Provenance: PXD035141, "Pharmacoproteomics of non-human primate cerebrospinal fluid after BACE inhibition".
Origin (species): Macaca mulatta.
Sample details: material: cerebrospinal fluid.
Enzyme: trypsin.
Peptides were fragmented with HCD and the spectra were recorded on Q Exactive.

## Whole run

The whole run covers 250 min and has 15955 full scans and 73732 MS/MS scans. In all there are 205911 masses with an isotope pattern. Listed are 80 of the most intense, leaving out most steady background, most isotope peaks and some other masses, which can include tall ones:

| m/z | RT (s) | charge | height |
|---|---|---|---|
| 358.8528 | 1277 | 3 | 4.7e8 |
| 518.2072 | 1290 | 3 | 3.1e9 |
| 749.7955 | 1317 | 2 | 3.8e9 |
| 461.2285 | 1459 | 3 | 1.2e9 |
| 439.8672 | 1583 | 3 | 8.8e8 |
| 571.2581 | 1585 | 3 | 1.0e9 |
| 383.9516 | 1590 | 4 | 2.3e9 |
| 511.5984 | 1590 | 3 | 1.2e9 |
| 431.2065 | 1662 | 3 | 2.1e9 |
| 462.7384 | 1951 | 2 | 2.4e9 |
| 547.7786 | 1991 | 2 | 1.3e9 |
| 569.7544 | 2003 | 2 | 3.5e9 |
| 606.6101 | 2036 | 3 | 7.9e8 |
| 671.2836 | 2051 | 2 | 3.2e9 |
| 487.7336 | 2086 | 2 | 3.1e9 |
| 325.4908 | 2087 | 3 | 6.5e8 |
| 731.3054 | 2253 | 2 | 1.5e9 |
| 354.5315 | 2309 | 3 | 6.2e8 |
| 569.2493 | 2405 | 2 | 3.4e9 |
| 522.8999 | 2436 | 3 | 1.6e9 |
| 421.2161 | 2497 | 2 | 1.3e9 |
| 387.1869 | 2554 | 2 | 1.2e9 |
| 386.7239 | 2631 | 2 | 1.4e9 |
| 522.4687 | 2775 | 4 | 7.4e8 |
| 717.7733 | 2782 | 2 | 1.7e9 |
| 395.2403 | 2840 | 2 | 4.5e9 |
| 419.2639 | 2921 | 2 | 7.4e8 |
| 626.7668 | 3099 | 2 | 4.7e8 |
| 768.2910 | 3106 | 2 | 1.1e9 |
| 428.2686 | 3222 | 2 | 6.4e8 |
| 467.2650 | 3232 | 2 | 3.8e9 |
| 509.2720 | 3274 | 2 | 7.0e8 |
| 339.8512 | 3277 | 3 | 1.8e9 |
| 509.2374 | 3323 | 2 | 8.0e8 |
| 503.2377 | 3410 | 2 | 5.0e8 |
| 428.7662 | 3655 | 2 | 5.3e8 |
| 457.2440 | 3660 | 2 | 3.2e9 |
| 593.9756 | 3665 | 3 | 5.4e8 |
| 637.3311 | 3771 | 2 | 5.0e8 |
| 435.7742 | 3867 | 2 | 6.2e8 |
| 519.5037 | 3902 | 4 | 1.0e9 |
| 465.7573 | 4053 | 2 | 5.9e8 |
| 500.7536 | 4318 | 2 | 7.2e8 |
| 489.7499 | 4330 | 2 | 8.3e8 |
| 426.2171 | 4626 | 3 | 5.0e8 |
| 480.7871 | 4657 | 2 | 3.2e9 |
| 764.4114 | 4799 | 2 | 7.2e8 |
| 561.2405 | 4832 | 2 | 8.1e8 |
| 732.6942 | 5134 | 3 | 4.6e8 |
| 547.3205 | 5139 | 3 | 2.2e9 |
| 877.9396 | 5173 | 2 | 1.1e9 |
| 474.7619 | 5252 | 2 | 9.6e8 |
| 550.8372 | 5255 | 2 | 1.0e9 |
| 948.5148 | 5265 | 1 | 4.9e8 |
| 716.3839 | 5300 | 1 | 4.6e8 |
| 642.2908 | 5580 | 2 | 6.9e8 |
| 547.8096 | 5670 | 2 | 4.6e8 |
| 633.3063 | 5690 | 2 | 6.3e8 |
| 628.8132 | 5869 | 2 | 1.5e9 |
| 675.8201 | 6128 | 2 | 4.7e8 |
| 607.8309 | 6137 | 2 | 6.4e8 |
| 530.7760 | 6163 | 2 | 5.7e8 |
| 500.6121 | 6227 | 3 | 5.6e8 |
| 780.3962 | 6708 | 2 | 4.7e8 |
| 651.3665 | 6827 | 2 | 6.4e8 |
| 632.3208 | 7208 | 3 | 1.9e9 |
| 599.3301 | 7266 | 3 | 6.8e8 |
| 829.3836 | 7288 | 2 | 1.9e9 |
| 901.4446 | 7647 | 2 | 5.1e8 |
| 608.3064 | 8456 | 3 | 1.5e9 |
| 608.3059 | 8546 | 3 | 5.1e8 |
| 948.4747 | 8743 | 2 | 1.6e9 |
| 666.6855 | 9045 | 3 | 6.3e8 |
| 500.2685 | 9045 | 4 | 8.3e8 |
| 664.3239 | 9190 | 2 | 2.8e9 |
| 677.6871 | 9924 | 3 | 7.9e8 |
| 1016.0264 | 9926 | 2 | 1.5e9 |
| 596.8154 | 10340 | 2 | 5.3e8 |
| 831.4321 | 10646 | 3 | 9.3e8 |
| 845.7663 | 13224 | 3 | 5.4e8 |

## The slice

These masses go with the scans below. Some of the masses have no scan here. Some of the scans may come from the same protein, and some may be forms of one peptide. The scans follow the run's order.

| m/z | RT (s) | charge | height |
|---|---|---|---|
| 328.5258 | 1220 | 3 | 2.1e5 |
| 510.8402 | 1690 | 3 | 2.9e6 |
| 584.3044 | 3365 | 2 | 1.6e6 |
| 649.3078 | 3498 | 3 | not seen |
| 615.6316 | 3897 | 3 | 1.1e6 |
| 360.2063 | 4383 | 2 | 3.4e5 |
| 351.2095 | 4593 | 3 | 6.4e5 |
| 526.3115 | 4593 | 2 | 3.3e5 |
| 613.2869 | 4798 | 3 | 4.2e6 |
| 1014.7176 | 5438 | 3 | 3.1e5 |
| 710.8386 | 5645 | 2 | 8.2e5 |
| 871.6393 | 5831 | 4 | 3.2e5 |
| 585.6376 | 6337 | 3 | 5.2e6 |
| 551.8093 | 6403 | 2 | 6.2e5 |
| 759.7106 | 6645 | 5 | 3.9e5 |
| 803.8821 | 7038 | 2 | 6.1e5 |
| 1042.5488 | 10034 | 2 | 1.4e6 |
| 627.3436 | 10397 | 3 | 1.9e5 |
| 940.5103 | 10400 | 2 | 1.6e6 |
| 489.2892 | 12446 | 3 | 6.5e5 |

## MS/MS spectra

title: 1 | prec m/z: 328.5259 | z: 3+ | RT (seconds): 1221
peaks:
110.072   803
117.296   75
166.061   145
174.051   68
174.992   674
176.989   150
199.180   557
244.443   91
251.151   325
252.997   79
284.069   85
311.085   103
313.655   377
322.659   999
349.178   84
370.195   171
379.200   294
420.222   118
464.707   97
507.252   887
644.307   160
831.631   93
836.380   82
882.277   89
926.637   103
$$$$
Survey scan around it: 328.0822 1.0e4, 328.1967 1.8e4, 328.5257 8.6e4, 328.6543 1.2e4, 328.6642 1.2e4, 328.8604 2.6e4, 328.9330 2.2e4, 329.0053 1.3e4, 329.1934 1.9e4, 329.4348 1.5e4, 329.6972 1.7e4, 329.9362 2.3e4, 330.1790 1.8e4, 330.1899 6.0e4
Peaks accounted for:
* 349.178 = y3
* 420.222 = y4
* 507.252 = y5
* 644.307 = y6
* 322.659 = y6++
* 379.200 = y7++
* 313.655 = y6-H2O++
* 370.195 = y7-H2O++
* 199.180 = a2
* 251.151 = int. IH
* 110.072 = imm. H
Putative IDs:
1. LLIHSASSR (prob. 0.99)
Source protein: Ig-like domain-containing protein (F7A8G3)

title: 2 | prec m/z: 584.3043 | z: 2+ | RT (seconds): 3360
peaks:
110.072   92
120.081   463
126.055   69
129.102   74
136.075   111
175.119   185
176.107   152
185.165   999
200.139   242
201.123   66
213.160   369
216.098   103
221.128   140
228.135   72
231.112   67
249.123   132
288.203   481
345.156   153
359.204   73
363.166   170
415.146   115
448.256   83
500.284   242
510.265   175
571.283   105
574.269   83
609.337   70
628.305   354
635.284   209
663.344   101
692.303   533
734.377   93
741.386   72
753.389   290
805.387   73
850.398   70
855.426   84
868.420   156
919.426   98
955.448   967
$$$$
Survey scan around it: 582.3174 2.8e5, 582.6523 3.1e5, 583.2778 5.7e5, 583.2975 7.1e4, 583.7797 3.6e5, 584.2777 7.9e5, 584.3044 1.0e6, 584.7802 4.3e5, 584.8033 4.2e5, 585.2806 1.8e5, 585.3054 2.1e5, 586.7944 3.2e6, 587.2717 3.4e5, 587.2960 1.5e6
Peaks accounted for:
* 175.119 = y1
* 510.265 = y4
* 609.337 = y5
* 753.389 = y7
* 868.420 = y8
* 955.448 = y9
* 213.160 = b2
* 850.398 = y8-H2O
* 185.165 = a2
* 201.123 = int. LS
* 136.075 = imm. Y
Putative IDs:
1. VLSDGSVYTAR (prob. 0.99)
Source protein: Desmocollin 3 (DSC3, F7DB50)
Likely co-fragmented peptide: FTNIGPDTM[Oxidation]R [z=2] - b2 249.123, b3 363.166, y5 635.284, y6 692.303, y7 805.387, y8 919.426

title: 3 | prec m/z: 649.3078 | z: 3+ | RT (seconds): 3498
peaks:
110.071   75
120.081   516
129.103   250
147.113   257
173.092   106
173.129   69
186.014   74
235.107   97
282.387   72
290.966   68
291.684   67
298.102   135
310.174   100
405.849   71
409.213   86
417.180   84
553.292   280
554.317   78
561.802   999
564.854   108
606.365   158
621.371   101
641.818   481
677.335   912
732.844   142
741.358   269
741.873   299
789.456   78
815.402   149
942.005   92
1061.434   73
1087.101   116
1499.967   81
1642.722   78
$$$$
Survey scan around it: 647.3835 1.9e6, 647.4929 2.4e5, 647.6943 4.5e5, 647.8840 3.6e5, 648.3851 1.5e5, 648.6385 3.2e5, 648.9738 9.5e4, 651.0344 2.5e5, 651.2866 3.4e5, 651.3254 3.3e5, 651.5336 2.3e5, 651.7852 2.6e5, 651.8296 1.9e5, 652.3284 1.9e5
Peaks accounted for:
* 561.802 = y11++
* 641.818 = y12++
* 677.335 = y13++
* 741.358 = y14++
* 554.317 = y5-H2O
* 553.292 = y11-NH3++
* 732.844 = y14-NH3++
* 298.102 = b3-H2O
* 173.092 = a2
* 120.081 = imm. F
Putative IDs:
1. EADFQAC[Carbamidomethyl]PPASPTRPGSR isolated at M+2 (prob. 0.60)
Source protein: Reticulon-4 receptor-like 2 (RTN4RL2, F7GD14), if the peptide is right

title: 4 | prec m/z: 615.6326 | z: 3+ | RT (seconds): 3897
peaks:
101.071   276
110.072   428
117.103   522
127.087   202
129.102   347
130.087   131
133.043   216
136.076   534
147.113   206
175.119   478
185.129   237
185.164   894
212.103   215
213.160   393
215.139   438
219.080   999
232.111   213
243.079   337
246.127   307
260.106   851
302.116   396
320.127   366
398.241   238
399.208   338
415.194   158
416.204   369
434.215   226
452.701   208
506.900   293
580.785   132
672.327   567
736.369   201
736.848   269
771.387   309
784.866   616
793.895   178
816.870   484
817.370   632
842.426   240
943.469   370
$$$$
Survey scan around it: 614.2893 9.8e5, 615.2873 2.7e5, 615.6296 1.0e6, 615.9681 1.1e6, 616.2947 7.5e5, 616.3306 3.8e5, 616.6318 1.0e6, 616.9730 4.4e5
Peaks accounted for:
* 175.119 = y1
* 399.208 = y3
* 672.327 = y5
* 771.387 = y6
* 842.426 = y7
* 943.469 = y8
* 736.848 = y13++
* 260.106 = b2
* 784.866 = y14-NH3++
* 232.111 = a2
* 101.071 = imm. Q
* 110.072 = imm. H
* 133.043 = imm. C(cam)
Putative IDs:
1. VC[Carbamidomethyl]IAQDSQTAVC[Carbamidomethyl]ISHR (prob. 0.99)
Source protein: SPARC (osteonectin), cwcv and kazal like domains proteoglycan 3 (SPOCK3, A0A1D5RKA2)

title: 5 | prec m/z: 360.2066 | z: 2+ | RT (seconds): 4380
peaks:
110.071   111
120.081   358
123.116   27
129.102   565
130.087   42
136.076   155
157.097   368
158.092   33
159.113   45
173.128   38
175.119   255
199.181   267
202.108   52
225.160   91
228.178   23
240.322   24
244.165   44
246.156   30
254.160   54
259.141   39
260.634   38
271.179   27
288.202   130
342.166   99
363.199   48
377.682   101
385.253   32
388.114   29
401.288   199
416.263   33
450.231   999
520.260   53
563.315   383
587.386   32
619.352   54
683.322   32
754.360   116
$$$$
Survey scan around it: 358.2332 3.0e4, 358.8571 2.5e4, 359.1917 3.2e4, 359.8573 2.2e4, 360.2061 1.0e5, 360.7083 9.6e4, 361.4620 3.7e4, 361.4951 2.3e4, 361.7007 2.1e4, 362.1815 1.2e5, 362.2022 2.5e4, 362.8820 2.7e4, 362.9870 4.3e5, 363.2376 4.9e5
Peaks accounted for:
* 175.119 = y1
* 363.199 = y3
* 563.315 = y5
* 157.097 = b2
* 158.092 = y1-NH3
* 259.141 = y2-NH3
* 129.102 = a2
Putative IDs:
1. GVSLSTR (prob. 0.45)
2. GVLSSTR (prob. 0.30)
Two adjacent residues could be the other way round.
Source protein: Myosin IF (MYO1F, A0A1D5QRT2), if the peptide is right

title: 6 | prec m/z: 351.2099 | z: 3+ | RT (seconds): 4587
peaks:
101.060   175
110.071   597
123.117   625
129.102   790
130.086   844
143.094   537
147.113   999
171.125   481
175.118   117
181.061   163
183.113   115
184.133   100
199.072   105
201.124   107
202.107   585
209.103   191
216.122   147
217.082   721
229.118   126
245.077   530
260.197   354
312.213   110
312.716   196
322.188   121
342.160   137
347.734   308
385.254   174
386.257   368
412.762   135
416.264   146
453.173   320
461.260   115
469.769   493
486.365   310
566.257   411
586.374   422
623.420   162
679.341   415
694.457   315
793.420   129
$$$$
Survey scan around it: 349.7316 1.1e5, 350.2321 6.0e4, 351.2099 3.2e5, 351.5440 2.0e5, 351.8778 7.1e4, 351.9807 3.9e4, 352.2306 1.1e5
Peaks accounted for:
* 147.113 = y1
* 260.197 = y2
* 486.365 = y4
* 623.420 = y5
* 312.213 = y5++
* 694.457 = y6
* 347.734 = y6++
* 469.769 = y8++
* 229.118 = b2
* 566.257 = b5
* 679.341 = b6
* 129.102 = y1-H2O
* 130.086 = y1-NH3
* 461.260 = y8-NH3++
* 201.124 = a2
* 209.103 = int. AH
* 217.082 = int. DE-CO
* 245.077 = int. DE
* 322.188 = int. AHL
* 453.173 = int. DEAH
* 110.071 = imm. H
Putative IDs:
1. IDEAHLLLK (prob. 0.99)
Source protein: Adenosine deaminase 2 (EGK_02763, G7N370)

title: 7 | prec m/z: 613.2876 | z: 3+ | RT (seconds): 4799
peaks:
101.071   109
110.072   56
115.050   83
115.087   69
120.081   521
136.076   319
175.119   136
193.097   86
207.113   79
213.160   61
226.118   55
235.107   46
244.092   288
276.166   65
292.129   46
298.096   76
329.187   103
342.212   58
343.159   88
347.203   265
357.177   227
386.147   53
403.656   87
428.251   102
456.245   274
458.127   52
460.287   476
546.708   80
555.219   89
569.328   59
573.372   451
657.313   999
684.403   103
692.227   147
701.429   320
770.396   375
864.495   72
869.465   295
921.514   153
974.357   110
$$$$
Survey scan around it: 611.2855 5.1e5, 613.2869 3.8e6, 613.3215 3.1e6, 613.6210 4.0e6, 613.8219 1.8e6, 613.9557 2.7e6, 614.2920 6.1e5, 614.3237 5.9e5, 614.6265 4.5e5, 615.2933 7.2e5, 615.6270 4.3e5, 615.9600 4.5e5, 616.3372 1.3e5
Peaks accounted for:
* 175.119 = y1
* 276.166 = y2
* 347.203 = y3
* 460.287 = y4
* 573.372 = y5
* 701.429 = y6
* 864.495 = y7
* 921.514 = y8
* 235.107 = b2
* 692.227 = b5
* 974.357 = b8
* 684.403 = y6-NH3
* 342.212 = y6-H2O++
* 207.113 = a2
* 226.118 = int. PQ
* 292.129 = int. YQ
* 298.096 = int. C[Carbamidomethyl]H
* 386.147 = int. C[Carbamidomethyl]PQ
* 458.127 = int. C[Carbamidomethyl]HC[Carbamidomethyl]
* 101.071 = imm. Q
* 110.072 = imm. H
* 120.081 = imm. F
* 136.076 = imm. Y
Putative IDs:
1. FSC[Carbamidomethyl]HC[Carbamidomethyl]PQGYQLLATR (prob. 0.99)
Source protein: EGF-containing fibulin-like extracellular matrix protein 2 (EFEMP2, F6QSF0)
Likely co-fragmented peptide: GGEIVIPC[Carbamidomethyl]QPR [z=2] - b2 115.050, b3 244.092, b4 357.177, b5 456.245, b6 569.328, y5 657.313, y6 770.396, y7 869.465

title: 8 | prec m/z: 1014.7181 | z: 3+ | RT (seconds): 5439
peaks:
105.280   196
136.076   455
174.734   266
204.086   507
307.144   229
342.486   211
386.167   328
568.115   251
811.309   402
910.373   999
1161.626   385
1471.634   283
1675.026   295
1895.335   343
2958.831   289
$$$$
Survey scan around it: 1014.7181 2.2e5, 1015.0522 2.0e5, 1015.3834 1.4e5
Peaks accounted for:
* 307.144 = y2
* 811.309 = y6
* 910.373 = y7
* 386.167 = b4
* 136.076 = imm. Y
Putative IDs:
1. VNDGVC[Carbamidomethyl]DC[Carbamidomethyl]C[Carbamidomethyl]DGTDEYNSGIVC[Carbamidomethyl]ENTC[Carbamidomethyl]K isolated at M+1 (prob. 0.60)
Source protein: Glucosidase 2 subunit beta (EGK_10129, G7NL79), if the peptide is right

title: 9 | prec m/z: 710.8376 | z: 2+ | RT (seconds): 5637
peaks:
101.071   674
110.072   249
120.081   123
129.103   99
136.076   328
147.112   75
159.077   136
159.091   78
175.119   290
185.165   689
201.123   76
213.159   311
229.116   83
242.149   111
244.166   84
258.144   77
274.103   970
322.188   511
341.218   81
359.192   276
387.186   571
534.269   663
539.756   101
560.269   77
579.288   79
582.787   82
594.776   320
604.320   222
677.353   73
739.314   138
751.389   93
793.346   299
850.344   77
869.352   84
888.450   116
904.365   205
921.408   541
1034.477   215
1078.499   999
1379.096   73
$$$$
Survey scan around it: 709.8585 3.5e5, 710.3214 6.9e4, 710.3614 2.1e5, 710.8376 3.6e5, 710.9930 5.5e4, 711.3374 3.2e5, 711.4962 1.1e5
Peaks accounted for:
* 175.119 = y1
* 322.188 = y2
* 534.269 = y4
* 793.346 = y7
* 921.408 = y8
* 159.077 = b2
* 274.103 = b3
* 387.186 = b4
* 359.192 = a4
* 201.123 = int. DL-CO
* 229.116 = int. DL
* 242.149 = int. IQ
* 101.071 = imm. Q
* 120.081 = imm. F
Putative IDs:
1. SADLIQSGDPDFR (prob. 0.99)
Source protein: Desmocollin 3 (DSC3, F7DB50)

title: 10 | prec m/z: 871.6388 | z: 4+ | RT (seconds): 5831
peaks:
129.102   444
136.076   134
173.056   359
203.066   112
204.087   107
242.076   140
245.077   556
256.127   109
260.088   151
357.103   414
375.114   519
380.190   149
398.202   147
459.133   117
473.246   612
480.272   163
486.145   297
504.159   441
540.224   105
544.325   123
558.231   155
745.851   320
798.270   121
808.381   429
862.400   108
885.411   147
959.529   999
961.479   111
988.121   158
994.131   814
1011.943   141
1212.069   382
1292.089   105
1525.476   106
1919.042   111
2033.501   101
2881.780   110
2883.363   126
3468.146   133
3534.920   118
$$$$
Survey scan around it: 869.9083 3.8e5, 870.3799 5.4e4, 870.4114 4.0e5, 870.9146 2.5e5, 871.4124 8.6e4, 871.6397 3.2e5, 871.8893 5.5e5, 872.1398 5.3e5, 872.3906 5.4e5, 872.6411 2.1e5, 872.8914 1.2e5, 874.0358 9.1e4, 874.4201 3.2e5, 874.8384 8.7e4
Peaks accounted for:
* 473.246 = y4
* 959.529 = y8
* 480.272 = y8++
* 544.325 = y9++
* 1212.069 = y21++
* 808.381 = y21+++
* 1292.089 = y22++
* 885.411 = y23+++
* 2883.363 = y26
* 994.131 = y27+++
* 173.056 = b2
* 260.088 = b3
* 375.114 = b4
* 504.159 = b5
* 242.076 = b3-H2O
* 357.103 = b4-H2O
* 486.145 = b5-H2O
* 203.066 = int. SD
* 245.077 = int. DE
* 256.127 = int. PGT
* 398.202 = int. PGTAA
* 558.231 = int. PGTAAC[Carbamidomethyl]
* 136.076 = imm. Y
Putative IDs:
1. DGSDEPGTAAC[Carbamidomethyl]PNGSFHC[Carbamidomethyl]TNTGYKPLYIPSNR (prob. 0.90)
Source protein: Glucosidase 2 subunit beta (EGK_10129, G7NL79)

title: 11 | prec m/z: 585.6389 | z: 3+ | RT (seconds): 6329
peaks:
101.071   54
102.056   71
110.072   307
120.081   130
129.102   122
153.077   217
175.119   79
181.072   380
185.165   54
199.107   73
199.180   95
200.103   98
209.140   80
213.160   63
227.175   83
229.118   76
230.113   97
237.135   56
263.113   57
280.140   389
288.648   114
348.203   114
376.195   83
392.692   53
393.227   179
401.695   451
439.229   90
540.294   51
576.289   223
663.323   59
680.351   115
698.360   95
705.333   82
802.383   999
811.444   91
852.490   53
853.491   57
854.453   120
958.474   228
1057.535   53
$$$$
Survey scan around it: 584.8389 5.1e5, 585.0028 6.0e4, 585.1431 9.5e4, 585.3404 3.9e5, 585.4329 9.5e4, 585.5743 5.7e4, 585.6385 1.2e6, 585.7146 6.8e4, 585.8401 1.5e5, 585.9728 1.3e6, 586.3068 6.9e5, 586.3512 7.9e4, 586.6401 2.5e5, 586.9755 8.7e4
Peaks accounted for:
* 175.119 = y1
* 439.229 = y3
* 576.289 = y4
* 288.648 = y4++
* 705.333 = y5
* 802.383 = y6
* 401.695 = y6++
* 958.474 = y8
* 1057.535 = y9
* 181.072 = b1
* 280.140 = b2
* 393.227 = b3
* 540.294 = b4
* 698.360 = b6
* 854.453 = b8
* 392.692 = y6-H2O++
* 680.351 = b6-H2O
* 153.077 = a1
* 185.165 = int. VL-CO
* 213.160 = int. VL
* 102.056 = imm. E
* 110.072 = imm. H
* 120.081 = imm. F
Putative IDs:
1. [Carbamyl]-HVLFGTVGVPEHTYR (prob. 0.90)
Source protein: Thy-1 membrane glycoprotein (EGK_06992, A0A8J8Y396)

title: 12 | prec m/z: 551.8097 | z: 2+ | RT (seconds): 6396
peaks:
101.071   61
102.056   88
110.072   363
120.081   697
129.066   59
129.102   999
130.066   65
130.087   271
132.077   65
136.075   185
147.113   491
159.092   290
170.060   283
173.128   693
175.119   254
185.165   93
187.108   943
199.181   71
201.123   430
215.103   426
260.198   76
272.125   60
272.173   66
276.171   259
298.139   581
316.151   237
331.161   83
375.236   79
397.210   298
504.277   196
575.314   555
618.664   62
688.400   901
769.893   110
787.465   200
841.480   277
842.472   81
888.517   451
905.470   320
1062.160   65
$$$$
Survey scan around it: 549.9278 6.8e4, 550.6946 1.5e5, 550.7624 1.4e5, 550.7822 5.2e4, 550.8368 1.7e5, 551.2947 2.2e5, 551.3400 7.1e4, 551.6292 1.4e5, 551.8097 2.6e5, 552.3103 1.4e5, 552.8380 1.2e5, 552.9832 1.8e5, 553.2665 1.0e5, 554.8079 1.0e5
Peaks accounted for:
* 175.119 = y1
* 375.236 = y3
* 504.277 = y4
* 575.314 = y5
* 688.400 = y6
* 787.465 = y7
* 888.517 = y8
* 215.103 = b2
* 316.151 = b3
* 298.139 = b3-H2O
* 397.210 = b4-H2O
* 187.108 = a2
* 173.128 = int. VT-CO
* 201.123 = int. VT
* 102.056 = imm. E
Putative IDs:
1. DVTVIAESIR (prob. 0.99)
Source protein: Adenosine deaminase 2 (EGK_02763, G7N370)

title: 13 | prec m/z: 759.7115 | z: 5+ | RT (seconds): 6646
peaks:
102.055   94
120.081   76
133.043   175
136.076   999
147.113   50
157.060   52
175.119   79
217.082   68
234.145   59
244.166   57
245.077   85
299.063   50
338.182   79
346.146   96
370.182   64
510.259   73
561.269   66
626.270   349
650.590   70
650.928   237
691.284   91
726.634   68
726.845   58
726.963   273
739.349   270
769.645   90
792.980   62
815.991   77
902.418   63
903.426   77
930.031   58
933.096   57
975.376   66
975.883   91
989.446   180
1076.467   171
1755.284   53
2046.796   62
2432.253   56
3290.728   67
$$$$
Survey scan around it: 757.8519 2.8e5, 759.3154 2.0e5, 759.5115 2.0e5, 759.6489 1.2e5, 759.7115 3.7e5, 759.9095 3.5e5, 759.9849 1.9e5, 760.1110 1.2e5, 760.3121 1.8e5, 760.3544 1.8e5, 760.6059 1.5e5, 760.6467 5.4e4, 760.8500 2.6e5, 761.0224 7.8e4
Peaks accounted for:
* 175.119 = y1
* 338.182 = y2
* 626.270 = y4
* 739.349 = y5
* 370.182 = y5++
* 902.418 = y6
* 989.446 = y7
* 1076.467 = y8
* 975.376 = b16++
* 650.590 = b16+++
* 726.634 = b18+++
* 769.645 = b19+++
* 133.043 = a1
* 217.082 = int. DE-CO
* 245.077 = int. DE
* 102.055 = imm. E
* 120.081 = imm. F
* 136.076 = imm. Y
* 650.928 = b16+++ isotope
* 726.963 = b18+++ isotope
* 903.426 = y6 isotope
* 975.883 = b16++ isotope
Putative IDs:
1. C[Carbamidomethyl]HQGYELHRDGFSC[Carbamidomethyl]SDIDEC[Carbamidomethyl]SYSSYLC[Carbamidomethyl]QYR isolated at M+2 (prob. 0.90)
Source protein: EGF-containing fibulin-like extracellular matrix protein 2 (EFEMP2, F6QSF0)

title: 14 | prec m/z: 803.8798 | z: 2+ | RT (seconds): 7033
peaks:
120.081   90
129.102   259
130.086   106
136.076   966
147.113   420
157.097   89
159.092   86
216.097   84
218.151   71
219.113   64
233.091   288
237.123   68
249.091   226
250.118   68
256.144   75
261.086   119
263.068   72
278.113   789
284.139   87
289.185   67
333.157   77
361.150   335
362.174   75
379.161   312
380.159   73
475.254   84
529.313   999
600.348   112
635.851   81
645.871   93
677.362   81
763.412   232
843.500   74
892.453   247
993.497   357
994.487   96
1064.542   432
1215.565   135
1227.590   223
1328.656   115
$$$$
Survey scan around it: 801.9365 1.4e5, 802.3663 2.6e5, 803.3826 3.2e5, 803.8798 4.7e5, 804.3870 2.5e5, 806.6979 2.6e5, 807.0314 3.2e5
Peaks accounted for: no ion series assigned
Putative IDs: unidentified

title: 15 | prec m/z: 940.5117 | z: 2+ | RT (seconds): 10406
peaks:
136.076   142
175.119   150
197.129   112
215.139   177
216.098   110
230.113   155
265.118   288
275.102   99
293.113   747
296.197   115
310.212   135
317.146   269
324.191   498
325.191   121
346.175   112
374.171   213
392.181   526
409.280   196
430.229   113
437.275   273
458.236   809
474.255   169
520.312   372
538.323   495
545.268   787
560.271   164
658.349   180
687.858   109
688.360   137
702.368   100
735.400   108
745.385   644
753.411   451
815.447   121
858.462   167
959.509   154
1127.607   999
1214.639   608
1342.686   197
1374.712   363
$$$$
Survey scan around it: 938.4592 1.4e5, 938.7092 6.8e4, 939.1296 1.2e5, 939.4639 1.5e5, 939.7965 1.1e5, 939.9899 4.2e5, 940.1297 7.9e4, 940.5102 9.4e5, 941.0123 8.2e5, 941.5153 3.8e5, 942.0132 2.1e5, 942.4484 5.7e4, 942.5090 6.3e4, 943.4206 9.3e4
Peaks accounted for:
* 175.119 = y1
* 458.236 = y4
* 545.268 = y5
* 658.349 = y6
* 745.385 = y7
* 858.462 = y8
* 959.509 = y9
* 1127.607 = y11
* 1214.639 = y12
* 1342.686 = y13
* 324.191 = b3
* 437.275 = b4
* 538.323 = b5
* 753.411 = b7
* 520.312 = b5-H2O
* 735.400 = b7-H2O
* 296.197 = a3
* 409.280 = a4
* 197.129 = int. LT-H2O
* 215.139 = int. LT
* 216.098 = int. QS
* 230.113 = int. TQ
* 317.146 = int. TQS
* 430.229 = int. LTQS
Putative IDs:
1. [Gln->pyro-Glu]-QVILTQSPATLSLSPGER (prob. 0.99)
Source protein: Ig-like domain-containing protein (F7A8G3)

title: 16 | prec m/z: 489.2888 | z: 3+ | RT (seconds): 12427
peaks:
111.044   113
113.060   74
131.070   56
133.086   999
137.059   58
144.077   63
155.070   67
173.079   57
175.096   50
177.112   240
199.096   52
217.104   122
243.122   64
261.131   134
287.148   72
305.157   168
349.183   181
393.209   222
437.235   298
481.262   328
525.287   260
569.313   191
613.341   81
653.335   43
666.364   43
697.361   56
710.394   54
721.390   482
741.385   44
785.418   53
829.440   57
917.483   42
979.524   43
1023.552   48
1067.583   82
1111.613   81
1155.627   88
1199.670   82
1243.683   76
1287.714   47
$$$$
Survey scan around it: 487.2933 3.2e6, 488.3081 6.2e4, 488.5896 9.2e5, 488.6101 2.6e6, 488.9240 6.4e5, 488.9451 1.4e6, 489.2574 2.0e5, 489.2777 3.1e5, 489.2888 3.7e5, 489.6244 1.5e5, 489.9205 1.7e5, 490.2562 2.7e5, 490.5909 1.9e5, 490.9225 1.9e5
Peaks accounted for: no ion series assigned
Putative IDs: unassigned

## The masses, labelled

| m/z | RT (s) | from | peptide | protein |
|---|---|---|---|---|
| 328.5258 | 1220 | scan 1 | LLIHSASSR | Ig-like domain-containing protein (F7A8G3) |
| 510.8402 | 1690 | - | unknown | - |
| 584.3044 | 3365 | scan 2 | VLSDGSVYTAR | DSC3 |
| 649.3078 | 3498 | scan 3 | EADFQAC[Carbamidomethyl]PPASPTRPGSR isolated at M+2 (uncertain) | RTN4RL2, if the peptide is right |
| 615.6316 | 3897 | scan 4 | VC[Carbamidomethyl]IAQDSQTAVC[Carbamidomethyl]ISHR | SPOCK3 |
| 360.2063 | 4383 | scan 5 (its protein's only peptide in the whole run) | GVSLSTR (only a guess) | MYO1F, if the peptide is right (rests on one peptide) |
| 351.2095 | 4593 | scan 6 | IDEAHLLLK | Adenosine deaminase 2 (G7N370) |
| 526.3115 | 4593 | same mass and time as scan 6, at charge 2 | IDEAHLLLK | Adenosine deaminase 2 (G7N370) |
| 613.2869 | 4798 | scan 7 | FSC[Carbamidomethyl]HC[Carbamidomethyl]PQGYQLLATR | EFEMP2 |
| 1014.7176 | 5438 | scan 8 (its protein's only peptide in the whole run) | VNDGVC[Carbamidomethyl]DC[Carbamidomethyl]C[Carbamidomethyl]DGTDEYNSGIVC[Carbamidomethyl]ENTC[Carbamidomethyl]K isolated at M+1 (uncertain) | Glucosidase 2 subunit beta (G7NL79), if the peptide is right (rests on one peptide) |
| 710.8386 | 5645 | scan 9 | SADLIQSGDPDFR | DSC3 |
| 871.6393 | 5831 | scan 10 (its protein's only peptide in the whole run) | DGSDEPGTAAC[Carbamidomethyl]PNGSFHC[Carbamidomethyl]TNTGYKPLYIPSNR | Glucosidase 2 subunit beta (G7NL79) (rests on one peptide) |
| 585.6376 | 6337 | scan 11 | [Carbamyl]-HVLFGTVGVPEHTYR | Thy-1 membrane glycoprotein (A0A8J8Y396) |
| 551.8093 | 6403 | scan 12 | DVTVIAESIR | Adenosine deaminase 2 (G7N370) |
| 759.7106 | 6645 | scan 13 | C[Carbamidomethyl]HQGYELHRDGFSC[Carbamidomethyl]SDIDEC[Carbamidomethyl]SYSSYLC[Carbamidomethyl]QYR isolated at M+2 | EFEMP2 |
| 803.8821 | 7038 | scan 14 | unknown | - |
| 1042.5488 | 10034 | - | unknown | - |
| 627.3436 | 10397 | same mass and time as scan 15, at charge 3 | [Gln->pyro-Glu]-QVILTQSPATLSLSPGER | Ig-like domain-containing protein (F7A8G3) |
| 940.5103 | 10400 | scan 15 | [Gln->pyro-Glu]-QVILTQSPATLSLSPGER | Ig-like domain-containing protein (F7A8G3) |
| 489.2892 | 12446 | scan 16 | unknown | - |

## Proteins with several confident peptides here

- Scans 1 and 15: 2 peptides of Ig-like domain-containing protein (F7A8G3). These scans cover residues 21-38 and 66-74 of its 145 residues.
- Scans 2 and 9: 2 peptides of Desmocollin 3 (DSC3, F7DB50). These scans cover residues 60-83 of its 896 residues.
- Scans 6 and 12: 2 peptides of Adenosine deaminase 2 (EGK_02763, G7N370). These scans cover residues 30-38 and 330-339 of its 544 residues.
- Scans 7 and 13: 2 peptides of EGF-containing fibulin-like extracellular matrix protein 2 (EFEMP2, F6QSF0). These scans cover residues 361-390 and 398-412 of its 576 residues.